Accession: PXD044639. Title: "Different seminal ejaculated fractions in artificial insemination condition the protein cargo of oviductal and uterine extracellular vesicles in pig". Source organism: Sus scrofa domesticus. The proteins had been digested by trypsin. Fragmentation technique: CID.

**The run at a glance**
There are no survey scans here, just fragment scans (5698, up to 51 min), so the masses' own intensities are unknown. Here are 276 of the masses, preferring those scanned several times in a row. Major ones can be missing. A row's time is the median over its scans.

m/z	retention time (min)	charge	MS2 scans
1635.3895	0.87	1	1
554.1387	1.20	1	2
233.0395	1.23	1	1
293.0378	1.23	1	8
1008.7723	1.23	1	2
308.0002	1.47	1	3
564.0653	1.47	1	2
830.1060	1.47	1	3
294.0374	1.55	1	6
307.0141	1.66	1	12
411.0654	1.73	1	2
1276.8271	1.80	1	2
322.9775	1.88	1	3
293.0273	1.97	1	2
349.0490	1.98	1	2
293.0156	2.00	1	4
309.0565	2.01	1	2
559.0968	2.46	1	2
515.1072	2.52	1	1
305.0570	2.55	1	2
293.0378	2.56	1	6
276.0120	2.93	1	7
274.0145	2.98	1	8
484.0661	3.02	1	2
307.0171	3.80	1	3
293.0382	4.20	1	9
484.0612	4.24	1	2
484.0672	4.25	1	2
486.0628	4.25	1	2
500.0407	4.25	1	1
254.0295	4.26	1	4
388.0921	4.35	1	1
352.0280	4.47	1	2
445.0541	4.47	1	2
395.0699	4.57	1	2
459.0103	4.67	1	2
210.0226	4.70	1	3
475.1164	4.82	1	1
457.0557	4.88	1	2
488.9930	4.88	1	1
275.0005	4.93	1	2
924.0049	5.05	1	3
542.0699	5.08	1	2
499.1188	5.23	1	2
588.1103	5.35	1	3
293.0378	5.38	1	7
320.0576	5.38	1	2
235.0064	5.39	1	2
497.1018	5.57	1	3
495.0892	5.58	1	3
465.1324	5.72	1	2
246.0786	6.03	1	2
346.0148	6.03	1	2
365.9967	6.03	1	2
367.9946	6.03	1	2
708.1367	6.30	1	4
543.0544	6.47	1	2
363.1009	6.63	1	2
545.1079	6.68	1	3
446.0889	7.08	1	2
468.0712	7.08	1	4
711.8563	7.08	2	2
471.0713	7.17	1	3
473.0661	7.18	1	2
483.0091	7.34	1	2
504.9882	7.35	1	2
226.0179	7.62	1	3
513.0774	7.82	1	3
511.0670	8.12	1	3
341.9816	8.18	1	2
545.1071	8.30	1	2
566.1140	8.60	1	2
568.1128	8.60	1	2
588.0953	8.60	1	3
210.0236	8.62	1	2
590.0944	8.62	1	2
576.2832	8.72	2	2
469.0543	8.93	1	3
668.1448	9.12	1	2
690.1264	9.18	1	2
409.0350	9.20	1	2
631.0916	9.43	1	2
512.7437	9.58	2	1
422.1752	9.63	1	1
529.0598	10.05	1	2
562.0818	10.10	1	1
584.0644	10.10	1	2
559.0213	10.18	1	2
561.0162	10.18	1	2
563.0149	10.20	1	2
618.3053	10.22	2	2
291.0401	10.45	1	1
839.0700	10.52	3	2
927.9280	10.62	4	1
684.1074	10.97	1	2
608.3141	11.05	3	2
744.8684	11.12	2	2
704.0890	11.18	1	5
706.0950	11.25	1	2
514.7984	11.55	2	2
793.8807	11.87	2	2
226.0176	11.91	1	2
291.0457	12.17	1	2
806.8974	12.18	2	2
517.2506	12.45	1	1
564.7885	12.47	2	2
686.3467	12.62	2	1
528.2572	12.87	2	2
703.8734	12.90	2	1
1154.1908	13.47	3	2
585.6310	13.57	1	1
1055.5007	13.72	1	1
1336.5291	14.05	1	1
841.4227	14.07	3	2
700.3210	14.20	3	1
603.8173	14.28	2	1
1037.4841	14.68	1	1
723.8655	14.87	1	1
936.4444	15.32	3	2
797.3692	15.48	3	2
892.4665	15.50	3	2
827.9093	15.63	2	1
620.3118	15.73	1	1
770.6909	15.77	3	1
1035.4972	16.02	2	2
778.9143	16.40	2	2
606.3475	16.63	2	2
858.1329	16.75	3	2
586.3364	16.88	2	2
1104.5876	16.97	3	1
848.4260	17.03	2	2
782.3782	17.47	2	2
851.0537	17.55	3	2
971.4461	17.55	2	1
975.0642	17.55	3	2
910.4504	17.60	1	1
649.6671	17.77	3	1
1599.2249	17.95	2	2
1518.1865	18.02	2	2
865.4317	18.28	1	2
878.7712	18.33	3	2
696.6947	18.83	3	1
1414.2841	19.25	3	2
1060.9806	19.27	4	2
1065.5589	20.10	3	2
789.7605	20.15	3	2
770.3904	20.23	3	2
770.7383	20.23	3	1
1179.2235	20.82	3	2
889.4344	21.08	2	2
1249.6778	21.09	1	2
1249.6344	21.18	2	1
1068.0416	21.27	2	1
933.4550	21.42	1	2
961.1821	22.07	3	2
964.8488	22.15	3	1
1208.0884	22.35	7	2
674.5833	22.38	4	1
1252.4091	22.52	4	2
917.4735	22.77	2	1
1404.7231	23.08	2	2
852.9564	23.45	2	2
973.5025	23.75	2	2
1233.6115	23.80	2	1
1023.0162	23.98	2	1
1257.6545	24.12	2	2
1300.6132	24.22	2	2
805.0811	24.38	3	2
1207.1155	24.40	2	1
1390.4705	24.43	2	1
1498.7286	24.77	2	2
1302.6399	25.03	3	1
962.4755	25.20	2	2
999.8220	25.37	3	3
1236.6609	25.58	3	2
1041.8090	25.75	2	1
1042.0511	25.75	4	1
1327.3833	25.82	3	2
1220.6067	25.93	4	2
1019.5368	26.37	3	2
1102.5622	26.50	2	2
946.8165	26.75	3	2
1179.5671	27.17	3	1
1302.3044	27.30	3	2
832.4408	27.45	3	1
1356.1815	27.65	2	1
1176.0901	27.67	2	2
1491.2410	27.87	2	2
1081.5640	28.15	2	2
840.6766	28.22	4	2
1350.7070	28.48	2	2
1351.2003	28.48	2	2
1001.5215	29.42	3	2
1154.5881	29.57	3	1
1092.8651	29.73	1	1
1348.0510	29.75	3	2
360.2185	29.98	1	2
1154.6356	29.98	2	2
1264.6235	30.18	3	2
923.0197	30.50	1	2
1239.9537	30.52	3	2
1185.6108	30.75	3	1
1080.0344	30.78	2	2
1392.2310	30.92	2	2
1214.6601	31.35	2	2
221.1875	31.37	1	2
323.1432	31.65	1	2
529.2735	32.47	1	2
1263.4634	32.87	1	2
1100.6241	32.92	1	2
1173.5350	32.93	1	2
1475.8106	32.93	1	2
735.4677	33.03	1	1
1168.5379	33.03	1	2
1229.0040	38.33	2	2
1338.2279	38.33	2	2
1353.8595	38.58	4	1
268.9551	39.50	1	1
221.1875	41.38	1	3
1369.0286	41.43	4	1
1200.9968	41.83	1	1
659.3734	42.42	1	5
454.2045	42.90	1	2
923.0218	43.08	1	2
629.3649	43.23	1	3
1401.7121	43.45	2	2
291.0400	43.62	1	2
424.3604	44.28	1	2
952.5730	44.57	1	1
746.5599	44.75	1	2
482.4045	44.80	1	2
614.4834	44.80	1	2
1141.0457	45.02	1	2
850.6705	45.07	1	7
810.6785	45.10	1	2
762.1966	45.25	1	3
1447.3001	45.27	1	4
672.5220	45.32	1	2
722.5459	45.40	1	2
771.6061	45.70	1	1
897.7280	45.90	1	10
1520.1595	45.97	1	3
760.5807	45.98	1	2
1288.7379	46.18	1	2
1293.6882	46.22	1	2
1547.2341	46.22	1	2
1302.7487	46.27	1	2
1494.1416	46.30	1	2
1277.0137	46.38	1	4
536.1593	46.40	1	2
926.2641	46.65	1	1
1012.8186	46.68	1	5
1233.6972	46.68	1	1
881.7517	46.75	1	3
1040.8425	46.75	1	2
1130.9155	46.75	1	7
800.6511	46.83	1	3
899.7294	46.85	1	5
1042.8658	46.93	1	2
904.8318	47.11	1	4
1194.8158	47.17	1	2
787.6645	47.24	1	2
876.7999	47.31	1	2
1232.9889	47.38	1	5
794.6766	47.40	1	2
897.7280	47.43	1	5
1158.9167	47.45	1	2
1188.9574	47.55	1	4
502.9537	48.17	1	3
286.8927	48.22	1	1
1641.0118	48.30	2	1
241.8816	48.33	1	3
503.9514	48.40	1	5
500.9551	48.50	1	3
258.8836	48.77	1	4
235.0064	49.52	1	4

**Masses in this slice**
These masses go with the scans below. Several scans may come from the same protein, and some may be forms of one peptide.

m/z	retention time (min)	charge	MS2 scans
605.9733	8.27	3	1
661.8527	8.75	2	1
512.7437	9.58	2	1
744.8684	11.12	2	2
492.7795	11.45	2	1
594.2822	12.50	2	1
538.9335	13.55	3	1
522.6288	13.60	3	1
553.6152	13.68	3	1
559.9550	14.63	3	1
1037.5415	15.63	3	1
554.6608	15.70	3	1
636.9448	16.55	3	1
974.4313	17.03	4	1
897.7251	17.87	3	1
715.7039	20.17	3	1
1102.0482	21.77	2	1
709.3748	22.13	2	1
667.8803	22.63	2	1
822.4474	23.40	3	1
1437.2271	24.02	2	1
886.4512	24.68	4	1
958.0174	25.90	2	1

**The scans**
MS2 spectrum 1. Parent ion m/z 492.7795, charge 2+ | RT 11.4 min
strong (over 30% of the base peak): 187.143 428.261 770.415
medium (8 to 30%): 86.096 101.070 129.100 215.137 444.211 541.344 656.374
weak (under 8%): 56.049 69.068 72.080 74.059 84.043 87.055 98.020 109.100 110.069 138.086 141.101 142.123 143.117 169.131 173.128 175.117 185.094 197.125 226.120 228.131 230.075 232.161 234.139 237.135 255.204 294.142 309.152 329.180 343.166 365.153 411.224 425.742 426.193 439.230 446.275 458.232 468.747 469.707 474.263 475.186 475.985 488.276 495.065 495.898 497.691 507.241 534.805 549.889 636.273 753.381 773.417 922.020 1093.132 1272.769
First choice: TLNDLPVGR (0.50); else TINDLPVGR (0.50)
Leucine and isoleucine cannot be told apart here.
From: Peroxiredoxin-1 (PRDX1, A0A8D0JVJ6)
Fragment assignments (top candidate): 72.08 immonium V, 74.06 a1, 86.10 immonium L/I, 87.06 immonium N, 175.12 y1, 187.14 a2, 197.13 b2-H2O, 215.14 b2, 230.08 int. ND, 329.18 b3, 426.19 b4-H2O, 428.26 y4, 444.21 b4, 541.34 y5, 656.37 y6, 753.38 y7-NH3, 770.42 y7

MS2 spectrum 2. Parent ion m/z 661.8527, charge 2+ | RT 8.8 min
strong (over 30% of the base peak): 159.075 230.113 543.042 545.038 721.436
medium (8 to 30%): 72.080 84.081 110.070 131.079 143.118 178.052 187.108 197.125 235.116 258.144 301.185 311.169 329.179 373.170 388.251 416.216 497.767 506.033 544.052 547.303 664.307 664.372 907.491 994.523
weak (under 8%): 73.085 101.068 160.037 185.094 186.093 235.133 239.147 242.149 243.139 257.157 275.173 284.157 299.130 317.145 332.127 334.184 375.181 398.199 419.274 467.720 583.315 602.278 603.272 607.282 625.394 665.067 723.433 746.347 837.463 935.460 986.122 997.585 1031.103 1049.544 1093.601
First choice: SAAVSADPHVIQK (0.99)
From: Oviduct-specific glycoprotein (OVGP1, Q28990)
Fragment assignments: 72.08 immonium V, 84.08 immonium K-NH3, 110.07 immonium H, 131.08 a2, 159.08 b2, 187.11 int. VS, 230.11 b3, 235.12 int. PH, 242.15 int. IQ, 258.14 y2-NH3, 275.17 y2, 301.19 a4, 311.17 b4-H2O, 329.18 b4, 334.18 int. PHV, 373.17 int. VSAD, 388.25 y3, 398.20 b5-H2O, 416.22 b5, 497.77 y9^2, 547.30 y10^2, 602.28 b7, 721.44 y6, 907.49 y8, 935.46 b10, 994.52 y9, 1093.60 y10

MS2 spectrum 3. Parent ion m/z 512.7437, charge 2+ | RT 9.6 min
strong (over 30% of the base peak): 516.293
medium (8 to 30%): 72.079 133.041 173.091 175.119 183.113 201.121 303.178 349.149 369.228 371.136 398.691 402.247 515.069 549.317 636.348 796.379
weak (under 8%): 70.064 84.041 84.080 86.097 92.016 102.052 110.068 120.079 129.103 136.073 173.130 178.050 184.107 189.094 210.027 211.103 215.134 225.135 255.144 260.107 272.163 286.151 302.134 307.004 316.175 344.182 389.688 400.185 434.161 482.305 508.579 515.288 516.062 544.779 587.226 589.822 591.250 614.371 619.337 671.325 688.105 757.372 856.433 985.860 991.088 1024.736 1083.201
First choice: EVC(+57.02)SFVQR (0.99)
From: Oviduct-specific glycoprotein (OVGP1, Q28990)
Fragment assignments: 72.08 immonium V, 120.08 immonium F, 175.12 y1, 201.12 a2, 286.15 y2-NH3, 303.18 y2, 371.14 b3-H2O, 389.69 y6-H2O^2, 398.69 y6^2, 402.25 y3, 549.32 y4, 636.35 y5, 796.38 y6

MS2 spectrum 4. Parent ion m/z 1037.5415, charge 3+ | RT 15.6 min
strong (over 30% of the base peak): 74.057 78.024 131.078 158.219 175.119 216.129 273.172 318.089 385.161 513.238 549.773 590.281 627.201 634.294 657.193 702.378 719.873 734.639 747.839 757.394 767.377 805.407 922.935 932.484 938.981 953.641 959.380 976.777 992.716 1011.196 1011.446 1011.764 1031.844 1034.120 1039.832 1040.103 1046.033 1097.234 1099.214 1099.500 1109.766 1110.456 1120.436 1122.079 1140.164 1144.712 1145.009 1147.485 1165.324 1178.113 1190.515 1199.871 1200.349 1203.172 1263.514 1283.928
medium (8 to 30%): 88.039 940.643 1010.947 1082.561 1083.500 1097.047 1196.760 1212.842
First choice: not identified

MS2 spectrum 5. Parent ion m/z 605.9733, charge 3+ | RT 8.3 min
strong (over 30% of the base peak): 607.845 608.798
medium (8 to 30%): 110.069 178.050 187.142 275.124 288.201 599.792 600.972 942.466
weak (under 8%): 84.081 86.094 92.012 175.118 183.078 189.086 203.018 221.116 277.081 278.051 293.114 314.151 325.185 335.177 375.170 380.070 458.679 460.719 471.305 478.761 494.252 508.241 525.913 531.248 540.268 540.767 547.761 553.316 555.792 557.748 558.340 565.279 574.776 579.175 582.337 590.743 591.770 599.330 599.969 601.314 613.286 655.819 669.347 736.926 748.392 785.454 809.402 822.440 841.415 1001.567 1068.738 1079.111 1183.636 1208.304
First choice: EAGLHVTTSHNPAAPGEK (0.60); else other (0.40)
From: a variant or close relative of D-3-phosphoglycerate dehydrogenase (PHGDH, A5GFY8), if the peptide is right
Fragment assignments: 84.08 immonium K-NH3, 86.09 immonium L/I, 110.07 immonium H, 183.08 b2-H2O, 335.18 y7^2, 565.28 b11-H2O^2, 599.97 prec-H2O^3, 669.35 y7, 809.40 b8

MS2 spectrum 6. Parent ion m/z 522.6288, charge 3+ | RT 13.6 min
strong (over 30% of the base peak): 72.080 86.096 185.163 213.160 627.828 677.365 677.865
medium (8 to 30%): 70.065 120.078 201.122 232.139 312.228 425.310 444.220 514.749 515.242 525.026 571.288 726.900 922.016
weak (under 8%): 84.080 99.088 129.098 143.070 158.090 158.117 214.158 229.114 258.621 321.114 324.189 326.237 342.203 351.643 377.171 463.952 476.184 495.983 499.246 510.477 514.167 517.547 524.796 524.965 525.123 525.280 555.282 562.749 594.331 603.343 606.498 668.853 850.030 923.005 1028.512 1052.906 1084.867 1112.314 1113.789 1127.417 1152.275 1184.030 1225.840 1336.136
First choice: LVVLLQANRDPDGR (0.99)
From: Annexin (A0A8D0ZKN2)
Fragment assignments: 70.07 immonium P, 72.08 immonium V, 86.10 immonium L/I, 158.09 y1-NH3, 185.16 a2, 213.16 b2, 232.14 y2, 312.23 b3, 425.31 b4, 444.22 y4, 514.75 y9^2, 571.29 y10^2, 627.83 y11^2, 668.85 y12-NH3^2, 677.37 y12^2, 677.87 y12^2 isotope, 726.90 y13^2

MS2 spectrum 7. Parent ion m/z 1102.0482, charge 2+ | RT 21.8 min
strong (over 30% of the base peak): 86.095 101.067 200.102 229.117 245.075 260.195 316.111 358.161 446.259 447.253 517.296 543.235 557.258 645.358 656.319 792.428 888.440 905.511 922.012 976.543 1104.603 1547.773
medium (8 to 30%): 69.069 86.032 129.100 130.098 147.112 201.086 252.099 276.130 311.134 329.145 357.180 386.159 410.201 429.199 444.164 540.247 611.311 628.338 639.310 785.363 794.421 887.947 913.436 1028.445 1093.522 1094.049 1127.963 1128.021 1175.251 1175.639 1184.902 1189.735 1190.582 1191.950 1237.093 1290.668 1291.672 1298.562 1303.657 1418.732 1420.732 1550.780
First choice: IDEAQVEQDAQALFQAGELK (0.99)
From: Annexin (A0A8D0ZKN2)
Fragment assignments: 86.10 immonium L/I, 147.11 y1, 200.10 int. AQ, 201.09 int. EA, 229.12 b2, 245.08 int. DE, 260.20 y2, 311.13 int. EAQ-H2O, 316.11 int. DEA, 329.15 int. EAQ, 358.16 b3, 429.20 b4, 446.26 y4, 517.30 y5, 557.26 b5, 628.34 y6-NH3, 639.31 b6-NH3, 645.36 y6, 656.32 b6, 785.36 b7, 792.43 y7, 887.95 y16^2, 888.44 y16^2 isotope, 905.51 y8, 913.44 b8, 976.54 y9, 1028.45 b9, 1093.52 prec-NH3^2, 1104.60 y10, 1175.64 y11, 1290.67 y12, 1291.67 y12 isotope, 1298.56 b12, 1418.73 y13, 1547.77 y14

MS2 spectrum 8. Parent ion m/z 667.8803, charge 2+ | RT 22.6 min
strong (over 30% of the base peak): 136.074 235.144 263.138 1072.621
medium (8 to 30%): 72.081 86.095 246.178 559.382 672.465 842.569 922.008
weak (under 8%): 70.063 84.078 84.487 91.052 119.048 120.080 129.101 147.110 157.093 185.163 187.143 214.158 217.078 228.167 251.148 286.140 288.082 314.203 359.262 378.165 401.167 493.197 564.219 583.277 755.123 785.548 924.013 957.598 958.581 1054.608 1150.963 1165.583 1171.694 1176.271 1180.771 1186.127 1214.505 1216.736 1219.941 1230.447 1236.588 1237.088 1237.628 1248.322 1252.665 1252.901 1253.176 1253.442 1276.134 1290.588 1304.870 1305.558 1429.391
First choice: YVDDGLISLLVK (0.99)
From: Pyruvate kinase (PKM, A0A0B8S031)
Fragment assignments: 72.08 immonium V, 86.10 immonium L/I, 129.10 y1-H2O, 136.07 immonium Y, 147.11 y1, 235.14 a2, 246.18 y2, 263.14 b2, 286.14 int. DGL, 288.08 int. DDG, 359.26 y3, 378.17 b3, 401.17 int. DDGL, 493.20 b4, 559.38 y5, 672.47 y6, 785.55 y7, 842.57 y8, 957.60 y9, 1054.61 y10-H2O, 1072.62 y10, 1171.69 y11

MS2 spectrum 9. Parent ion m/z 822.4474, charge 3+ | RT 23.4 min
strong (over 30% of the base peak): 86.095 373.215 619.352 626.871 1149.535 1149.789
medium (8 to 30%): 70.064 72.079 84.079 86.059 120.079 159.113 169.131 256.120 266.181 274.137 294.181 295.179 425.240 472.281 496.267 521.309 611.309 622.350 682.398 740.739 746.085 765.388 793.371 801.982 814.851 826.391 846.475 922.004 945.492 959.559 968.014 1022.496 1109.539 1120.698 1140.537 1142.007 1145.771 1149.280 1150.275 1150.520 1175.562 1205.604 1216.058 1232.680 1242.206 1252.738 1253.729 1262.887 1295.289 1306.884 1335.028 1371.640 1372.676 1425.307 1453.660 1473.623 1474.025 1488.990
First choice: SVSISGPVVEEQ(+0.98)PPVLNIFVPTR (0.55); else SVSISGPVVEEQPPVLNIFVPTR picked at isotope +1 (0.30); else other (0.15)
The extra dalton could be deamidation or an isotope peak.
From: Ig mu chain C region (A0A8D0SB03)
Fragment assignments (top candidate): 70.06 immonium P, 72.08 immonium V, 86.10 immonium L/I, 120.08 immonium F, 159.11 a2, 274.14 b3, 294.18 int. PPV, 373.22 y3, 472.28 y4, 521.31 y9-NH3^2, 619.35 y5, 626.87 y11^2, 846.48 y7, 959.56 y8, 968.01 y17^2, 1252.74 y11

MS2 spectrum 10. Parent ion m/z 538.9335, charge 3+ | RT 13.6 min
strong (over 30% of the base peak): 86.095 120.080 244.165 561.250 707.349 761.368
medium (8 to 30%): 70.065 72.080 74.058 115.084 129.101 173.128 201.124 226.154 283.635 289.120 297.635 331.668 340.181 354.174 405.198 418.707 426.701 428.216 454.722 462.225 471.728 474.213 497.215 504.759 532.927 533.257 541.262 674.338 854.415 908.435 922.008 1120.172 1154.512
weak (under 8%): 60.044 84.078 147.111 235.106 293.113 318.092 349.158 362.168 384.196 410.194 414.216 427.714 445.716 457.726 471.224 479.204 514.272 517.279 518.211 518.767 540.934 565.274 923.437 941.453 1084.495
First choice: TGHNSPLFSLSDDPK (0.99)
From: Oviduct-specific glycoprotein (OVGP1, Q28990)
Fragment assignments: 60.04 immonium S, 70.07 immonium P, 86.10 immonium L/I, 120.08 immonium F, 129.10 y1-H2O, 147.11 y1, 173.13 int. SL-CO, 201.12 int. SL, 226.15 y2-H2O, 235.11 int. FS, 244.17 y2, 289.12 b6-NH3^2, 297.64 b6^2, 318.09 int. SDD, 354.17 b7^2, 418.71 b8-H2O^2, 427.71 b8^2, 445.72 y8-H2O^2, 454.72 y8^2, 462.23 b9-H2O^2, 471.22 b9^2, 474.21 y4, 479.20 b5-H2O, 497.22 b5, 518.77 b10-H2O^2, 532.93 prec-H2O^3, 533.26 prec-NH3^3, 561.25 y5, 674.34 y6, 707.35 b7, 761.37 y7, 854.42 b8, 908.44 y8, 923.44 b9-H2O, 941.45 b9

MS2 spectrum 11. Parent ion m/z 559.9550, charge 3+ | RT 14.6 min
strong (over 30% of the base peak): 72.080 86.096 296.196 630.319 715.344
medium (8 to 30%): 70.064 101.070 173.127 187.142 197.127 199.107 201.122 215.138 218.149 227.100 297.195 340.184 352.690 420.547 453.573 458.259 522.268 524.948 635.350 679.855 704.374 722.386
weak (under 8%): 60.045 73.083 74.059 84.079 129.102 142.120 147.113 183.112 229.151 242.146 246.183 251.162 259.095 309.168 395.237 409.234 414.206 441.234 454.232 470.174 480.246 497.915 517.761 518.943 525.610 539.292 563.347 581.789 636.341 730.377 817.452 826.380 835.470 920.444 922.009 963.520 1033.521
First choice: HLGDVISIQPC(+57.02)PDVK (0.99)
From: Transitional endoplasmic reticulum ATPase (VCP, P03974)
Fragment assignments: 60.05 immonium S, 70.06 immonium P, 72.08 immonium V, 73.08 immonium V isotope, 74.06 y1^2, 84.08 immonium K-NH3, 86.10 immonium L/I, 101.07 immonium Q, 129.10 y1-H2O, 147.11 y1, 173.13 int. IS-CO, 183.11 int. IS-H2O, 201.12 int. IS, 229.15 y2-NH3, 246.18 y2, 309.17 b6-H2O^2, 352.69 b7-H2O^2, 409.23 b8-H2O^2, 441.23 y4-NH3, 458.26 y4, 522.27 b5, 635.35 b6, 704.37 b7-H2O, 715.34 y6, 722.39 b7, 817.45 b8-H2O, 826.38 y7-NH3, 835.47 b8, 963.52 b9

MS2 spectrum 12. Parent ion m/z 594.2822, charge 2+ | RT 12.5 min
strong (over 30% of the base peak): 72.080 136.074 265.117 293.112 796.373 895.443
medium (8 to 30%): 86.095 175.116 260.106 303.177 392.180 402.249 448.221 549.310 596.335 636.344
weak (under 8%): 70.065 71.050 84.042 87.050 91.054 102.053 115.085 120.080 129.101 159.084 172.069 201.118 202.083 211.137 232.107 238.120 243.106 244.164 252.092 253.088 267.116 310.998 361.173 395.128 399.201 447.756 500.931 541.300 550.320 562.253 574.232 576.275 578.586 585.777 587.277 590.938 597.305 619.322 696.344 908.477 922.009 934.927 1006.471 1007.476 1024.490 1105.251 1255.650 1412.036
Compared with scan 3, this peptide measures about 163.08 Da heavier. Shared peaks include scan 3's y1, y2, y3, y4, y5 and y6.
First choice: YEVC(+57.02)SFVQR (0.99)
From: Oviduct-specific glycoprotein (OVGP1, Q28990)
Fragment assignments: 72.08 immonium V, 102.05 immonium E, 120.08 immonium F, 136.07 immonium Y, 175.12 y1, 260.11 int. VC(+57.02), 265.12 a2, 293.11 b2, 303.18 y2, 392.18 b3, 402.25 y3, 448.22 y7^2, 549.31 y4, 619.32 y5-NH3, 636.34 y5, 796.37 y6, 895.44 y7, 1006.47 y8-H2O, 1007.48 y8-H2O isotope, 1024.49 y8

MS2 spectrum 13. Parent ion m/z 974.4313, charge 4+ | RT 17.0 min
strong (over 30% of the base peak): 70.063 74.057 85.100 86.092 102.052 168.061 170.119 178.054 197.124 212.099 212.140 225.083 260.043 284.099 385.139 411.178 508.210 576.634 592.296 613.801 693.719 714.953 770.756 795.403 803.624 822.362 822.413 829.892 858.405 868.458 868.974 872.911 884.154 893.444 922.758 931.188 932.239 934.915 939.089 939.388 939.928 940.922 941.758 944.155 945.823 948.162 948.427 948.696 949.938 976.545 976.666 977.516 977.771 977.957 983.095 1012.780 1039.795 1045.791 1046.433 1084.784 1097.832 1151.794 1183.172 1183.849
First choice: no reliable match

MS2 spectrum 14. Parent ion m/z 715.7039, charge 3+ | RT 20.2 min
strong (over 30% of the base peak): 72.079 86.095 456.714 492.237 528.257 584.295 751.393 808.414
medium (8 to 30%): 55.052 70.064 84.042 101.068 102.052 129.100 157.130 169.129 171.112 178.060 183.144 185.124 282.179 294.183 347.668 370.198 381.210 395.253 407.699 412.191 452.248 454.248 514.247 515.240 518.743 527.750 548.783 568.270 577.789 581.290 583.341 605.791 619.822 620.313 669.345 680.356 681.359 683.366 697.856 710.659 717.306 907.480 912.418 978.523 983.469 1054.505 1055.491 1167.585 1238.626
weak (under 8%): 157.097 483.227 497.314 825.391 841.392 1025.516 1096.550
First choice: LAPITSDPTEAAAVGAVEASFK (0.99)
From: Pyruvate kinase (PKM, A0A0B8S031)
Fragment assignments: 70.06 immonium P, 72.08 immonium V, 86.10 immonium L/I, 157.10 int. VG, 157.13 a2, 171.11 int. AV, 282.18 b3, 294.18 y2, 381.21 y3, 452.25 y4, 454.25 y9^2, 514.25 int. PITSD, 581.29 y5, 583.34 b6, 680.36 y6, 751.39 y7, 808.41 y8, 825.39 y17^2, 907.48 y9, 978.52 y10, 1025.52 b10, 1096.55 b11, 1167.59 b12, 1238.63 b13

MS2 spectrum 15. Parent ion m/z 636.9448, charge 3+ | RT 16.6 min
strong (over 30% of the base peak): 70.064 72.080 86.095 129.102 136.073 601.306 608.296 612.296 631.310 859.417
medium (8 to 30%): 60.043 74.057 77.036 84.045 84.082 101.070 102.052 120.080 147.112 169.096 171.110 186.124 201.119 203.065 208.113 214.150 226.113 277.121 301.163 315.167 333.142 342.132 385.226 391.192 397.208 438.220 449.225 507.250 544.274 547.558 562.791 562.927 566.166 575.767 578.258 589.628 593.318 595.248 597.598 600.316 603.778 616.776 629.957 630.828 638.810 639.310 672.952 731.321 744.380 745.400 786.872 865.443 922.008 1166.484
First choice: GKEWVGYDDDISFSYK (0.90)
From: Oviduct-specific glycoprotein (OVGP1, Q28990)
Fragment assignments: 60.04 immonium S, 72.08 immonium V, 84.05 immonium E-H2O, 84.08 immonium K-NH3, 86.10 immonium L/I, 120.08 immonium F, 129.10 y1-H2O, 136.07 immonium Y, 147.11 y1, 169.10 b2-NH3, 186.12 b2, 315.17 b3, 397.21 y3, 544.27 y4, 600.32 b5, 631.31 y5, 744.38 y6, 859.42 y7

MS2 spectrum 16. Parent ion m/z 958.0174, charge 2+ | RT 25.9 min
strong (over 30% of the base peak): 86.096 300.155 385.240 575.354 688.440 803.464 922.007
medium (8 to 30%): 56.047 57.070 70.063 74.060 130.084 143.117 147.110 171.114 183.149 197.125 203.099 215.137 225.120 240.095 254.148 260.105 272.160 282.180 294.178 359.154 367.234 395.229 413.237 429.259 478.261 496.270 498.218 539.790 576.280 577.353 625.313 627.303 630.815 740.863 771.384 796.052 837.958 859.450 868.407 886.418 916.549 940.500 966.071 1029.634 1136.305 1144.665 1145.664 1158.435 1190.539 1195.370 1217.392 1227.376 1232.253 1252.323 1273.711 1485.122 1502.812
First choice: ELGLTEQDIIDLPALFK (0.99)
From: Protein-arginine deiminase (A0A8D1EJ03)
Fragment assignments: 70.06 immonium P, 74.06 immonium T, 86.10 immonium L/I, 130.08 y1-NH3, 143.12 int. LG-CO, 147.11 y1, 171.11 int. LG, 215.14 a2, 225.12 b2-H2O, 272.16 a3, 282.18 int. LPA, 294.18 y2, 300.16 b3, 359.15 int. TEQ, 395.23 b4-H2O, 413.24 b4, 496.27 b5-H2O, 575.35 y5, 625.31 b6-H2O, 688.44 y6, 771.38 b7, 803.46 y7, 868.41 b8-H2O, 886.42 b8, 916.55 y8, 1029.63 y9, 1144.67 y10, 1145.66 y10 isotope, 1502.81 y13

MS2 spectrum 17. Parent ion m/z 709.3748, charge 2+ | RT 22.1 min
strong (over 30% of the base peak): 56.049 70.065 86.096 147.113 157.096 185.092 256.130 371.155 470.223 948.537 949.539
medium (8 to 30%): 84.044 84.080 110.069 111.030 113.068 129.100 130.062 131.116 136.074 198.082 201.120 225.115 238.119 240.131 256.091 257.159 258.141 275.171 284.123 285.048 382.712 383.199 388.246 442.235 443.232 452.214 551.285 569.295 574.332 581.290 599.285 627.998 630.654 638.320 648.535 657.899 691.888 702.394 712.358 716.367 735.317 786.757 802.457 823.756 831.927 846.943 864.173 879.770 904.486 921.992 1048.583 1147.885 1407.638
First choice: SPADVFVQWLQK (0.99)
From: Ig mu chain C region (A0A8D0SB03)
Fragment assignments: 70.07 immonium P, 84.04 immonium Q-NH3, 84.08 immonium K-NH3, 86.10 immonium L/I, 147.11 y1, 157.10 a2, 185.09 b2, 238.12 b3-H2O, 256.13 b3, 257.16 y2-H2O, 258.14 y2-NH3, 275.17 y2, 284.12 int. PAD, 371.16 b4, 452.21 b5-H2O, 470.22 b5, 574.33 y4, 599.29 b6-H2O, 702.39 y5, 716.37 b7, 948.54 y7, 949.54 y7 isotope

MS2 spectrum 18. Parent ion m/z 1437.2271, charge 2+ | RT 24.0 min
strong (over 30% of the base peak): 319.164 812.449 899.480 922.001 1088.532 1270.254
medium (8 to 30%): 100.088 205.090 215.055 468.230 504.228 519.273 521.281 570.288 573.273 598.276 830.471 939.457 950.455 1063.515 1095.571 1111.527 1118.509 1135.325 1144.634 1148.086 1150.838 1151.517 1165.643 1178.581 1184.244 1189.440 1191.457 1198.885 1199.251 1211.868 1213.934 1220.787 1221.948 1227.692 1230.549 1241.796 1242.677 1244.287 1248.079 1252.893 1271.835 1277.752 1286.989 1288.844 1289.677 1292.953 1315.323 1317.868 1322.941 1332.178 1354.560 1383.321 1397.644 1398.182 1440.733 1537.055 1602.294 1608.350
First choice: not identified

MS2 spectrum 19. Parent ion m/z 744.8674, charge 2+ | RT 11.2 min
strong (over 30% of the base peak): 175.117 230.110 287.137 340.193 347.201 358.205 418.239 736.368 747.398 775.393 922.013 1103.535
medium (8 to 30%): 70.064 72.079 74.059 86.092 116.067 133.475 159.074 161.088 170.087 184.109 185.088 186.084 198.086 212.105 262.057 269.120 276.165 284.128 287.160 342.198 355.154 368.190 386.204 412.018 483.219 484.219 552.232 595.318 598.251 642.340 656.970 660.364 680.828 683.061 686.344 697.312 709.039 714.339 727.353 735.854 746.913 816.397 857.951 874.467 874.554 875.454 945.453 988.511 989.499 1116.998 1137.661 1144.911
First choice: AGTGVDNVDLEAATR (0.99)
From: D-3-phosphoglycerate dehydrogenase (PHGDH, A5GFY8)
Fragment assignments: 72.08 immonium V, 74.06 immonium T, 159.07 int. GT, 175.12 y1, 212.11 b3-H2O, 230.11 b3, 269.12 b4-H2O, 276.17 y2, 287.14 b4, 347.20 y3, 358.21 a5, 368.19 b5-H2O, 386.20 b5, 418.24 y4, 483.22 b6-H2O, 598.25 b7-NH3, 660.36 y6, 680.83 y13^2, 686.34 a8, 697.31 b8-NH3, 714.34 b8, 735.85 prec-H2O^2, 736.37 prec-NH3^2, 775.39 y7, 874.47 y8, 988.51 y9, 1103.54 y10

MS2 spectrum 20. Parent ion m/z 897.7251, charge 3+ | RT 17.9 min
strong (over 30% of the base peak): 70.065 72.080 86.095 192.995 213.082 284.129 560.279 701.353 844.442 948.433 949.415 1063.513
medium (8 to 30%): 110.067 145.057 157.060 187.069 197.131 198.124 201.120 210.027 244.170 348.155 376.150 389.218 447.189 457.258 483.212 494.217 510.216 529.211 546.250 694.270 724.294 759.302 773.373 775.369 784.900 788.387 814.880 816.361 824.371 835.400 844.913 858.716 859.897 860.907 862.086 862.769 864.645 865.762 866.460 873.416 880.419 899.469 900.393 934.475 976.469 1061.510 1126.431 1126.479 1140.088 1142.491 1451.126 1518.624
First choice: YFNTGQTC(+57.02)VAPDYILC(+57.02)SPETQAR (0.60); else other (0.40)
From: Aldehyde dehydrogenase (A0A480J2W5), if the peptide is right
Fragment assignments: 70.07 immonium P, 72.08 immonium V, 86.10 immonium L/I, 376.15 int. PDY, 447.19 int. APDY, 457.26 y4-H2O, 694.27 b6-NH3, 701.35 y6, 775.37 y13^2, 788.39 y7, 948.43 y8, 1061.51 y9, 1142.49 b10

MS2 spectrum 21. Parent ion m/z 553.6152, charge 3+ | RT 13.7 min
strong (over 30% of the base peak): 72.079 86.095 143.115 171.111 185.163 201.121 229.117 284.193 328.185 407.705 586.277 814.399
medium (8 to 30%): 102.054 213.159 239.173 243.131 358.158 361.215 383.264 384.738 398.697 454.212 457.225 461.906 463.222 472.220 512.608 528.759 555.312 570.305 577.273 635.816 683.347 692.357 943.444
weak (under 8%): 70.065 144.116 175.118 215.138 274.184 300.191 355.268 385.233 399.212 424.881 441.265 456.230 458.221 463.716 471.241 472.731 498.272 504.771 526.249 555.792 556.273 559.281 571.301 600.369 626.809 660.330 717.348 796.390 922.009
First choice: none found

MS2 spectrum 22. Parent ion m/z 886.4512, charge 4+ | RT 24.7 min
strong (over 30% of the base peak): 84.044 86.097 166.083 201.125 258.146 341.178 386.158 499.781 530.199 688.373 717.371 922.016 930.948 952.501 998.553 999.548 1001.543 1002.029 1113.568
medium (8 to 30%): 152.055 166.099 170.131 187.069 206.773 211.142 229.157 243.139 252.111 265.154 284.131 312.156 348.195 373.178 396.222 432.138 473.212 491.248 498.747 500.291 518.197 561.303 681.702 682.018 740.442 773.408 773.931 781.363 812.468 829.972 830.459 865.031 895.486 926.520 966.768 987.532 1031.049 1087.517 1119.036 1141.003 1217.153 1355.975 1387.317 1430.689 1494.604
First choice: NHLEDSLSLGRPLLIEDVGEELDPALDNVLEK (0.90)
From: AAA+ ATPase domain-containing protein (DNAH5, A0A8D2ADW2)
Fragment assignments: 84.04 immonium E-H2O, 86.10 immonium L/I, 252.11 b2, 258.15 y2-H2O, 499.78 y9^2, 717.37 y6, 773.41 b14^2, 829.97 b15^2, 830.46 y7, 998.55 y9, 999.55 y9 isotope, 1001.54 b18^2, 1113.57 y10

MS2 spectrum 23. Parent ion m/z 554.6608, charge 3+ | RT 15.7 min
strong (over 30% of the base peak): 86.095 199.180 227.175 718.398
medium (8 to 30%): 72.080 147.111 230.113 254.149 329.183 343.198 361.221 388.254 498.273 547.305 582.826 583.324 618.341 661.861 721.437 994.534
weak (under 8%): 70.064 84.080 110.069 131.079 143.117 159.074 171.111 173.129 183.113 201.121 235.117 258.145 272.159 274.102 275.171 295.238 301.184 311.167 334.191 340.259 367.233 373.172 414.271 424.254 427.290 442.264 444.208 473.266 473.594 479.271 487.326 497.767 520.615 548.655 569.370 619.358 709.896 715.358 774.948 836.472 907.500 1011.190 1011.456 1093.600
Relative to scan 2, this peptide measures about 339.27 Da heavier. Shared peaks include scan 2's y2, y3, y6, y8, y9, y9^2, y10 and y10^2. Moved by the same mass: scan 2's b3 to 569.37 (b6 here).
First choice: LLLSAAVSADPHVIQK (0.99)
From: Oviduct-specific glycoprotein (OVGP1, Q28990)
Fragment assignments: 70.06 immonium P, 72.08 immonium V, 84.08 immonium K-NH3, 86.10 immonium L/I, 110.07 immonium H, 143.12 int. AV-CO, 147.11 y1, 171.11 int. AV, 199.18 a2, 227.18 b2, 230.11 int. SAA, 235.12 int. PH, 254.15 int. LSA-H2O, 258.15 y2-NH3, 272.16 int. LSA, 274.10 int. SAD, 275.17 y2, 329.18 int. SAAV, 340.26 b3, 343.20 int. LSAA, 361.22 y6^2, 373.17 int. VSAD, 388.25 y3, 427.29 b4, 479.27 y14^3, 487.33 y4, 497.77 y9^2, 547.31 y10^2, 548.66 prec-H2O^3, 569.37 b6, 582.83 y11^2, 583.32 y11^2 isotope, 618.34 y12^2, 661.86 y13^2, 709.90 y14-NH3^2, 718.40 y14^2, 721.44 y6, 774.95 y15^2, 836.47 y7, 907.50 y8, 994.53 y9, 1093.60 y10

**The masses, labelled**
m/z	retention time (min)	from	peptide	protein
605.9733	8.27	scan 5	EAGLHVTTSHNPAAPGEK (uncertain)	a variant or close relative of PHGDH, if the peptide is right
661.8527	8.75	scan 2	SAAVSADPHVIQK	OVGP1
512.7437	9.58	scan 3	EVC(+57.02)SFVQR	OVGP1
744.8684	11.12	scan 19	AGTGVDNVDLEAATR	PHGDH
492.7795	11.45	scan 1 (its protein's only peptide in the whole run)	TLNDLPVGR (I or L uncertain)	PRDX1 (rests on one peptide)
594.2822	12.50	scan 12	YEVC(+57.02)SFVQR	OVGP1
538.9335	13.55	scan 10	TGHNSPLFSLSDDPK	OVGP1
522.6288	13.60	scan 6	LVVLLQANRDPDGR	Annexin (A0A8D0ZKN2)
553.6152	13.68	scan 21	unknown	-
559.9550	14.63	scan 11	HLGDVISIQPC(+57.02)PDVK	VCP
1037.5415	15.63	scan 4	unknown	-
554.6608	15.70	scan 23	LLLSAAVSADPHVIQK	OVGP1
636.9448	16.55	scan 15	GKEWVGYDDDISFSYK	OVGP1
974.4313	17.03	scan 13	unknown	-
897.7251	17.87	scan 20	YFNTGQTC(+57.02)VAPDYILC(+57.02)SPETQAR (uncertain)	Aldehyde dehydrogenase (A0A480J2W5), if the peptide is right
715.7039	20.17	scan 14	LAPITSDPTEAAAVGAVEASFK	PKM
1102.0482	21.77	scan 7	IDEAQVEQDAQALFQAGELK	Annexin (A0A8D0ZKN2)
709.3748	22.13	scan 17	SPADVFVQWLQK	Ig mu chain C region (A0A8D0SB03)
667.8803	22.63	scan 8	YVDDGLISLLVK	PKM
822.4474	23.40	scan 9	SVSISGPVVEEQ(+0.98)PPVLNIFVPTR (uncertain)	Ig mu chain C region (A0A8D0SB03)
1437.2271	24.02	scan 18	unknown	-
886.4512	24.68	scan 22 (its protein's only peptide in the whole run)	NHLEDSLSLGRPLLIEDVGEELDPALDNVLEK	DNAH5 (rests on one peptide)
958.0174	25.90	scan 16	ELGLTEQDIIDLPALFK	Protein-arginine deiminase (A0A8D1EJ03)

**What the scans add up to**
- Scans 2, 3, 10, 12, 15 and 23: 6 peptides of Oviduct-specific glycoprotein (OVGP1, Q28990). These scans cover residues 179-194, 223-237, 300-308 and 325-340 of its 527 residues.
- Scans 6 and 7: 2 peptides of Annexin (A0A8D0ZKN2). These scans cover residues 153-186 of its 321 residues.
- Scans 8 and 14: 2 peptides of Pyruvate kinase (PKM, A0A0B8S031). These scans cover residues 175-186 and 401-422 of its 531 residues.
- Scans 9 and 17: 2 peptides of Ig mu chain C region (A0A8D0SB03). These scans cover residues 170-192 and 428-439 of its 526 residues.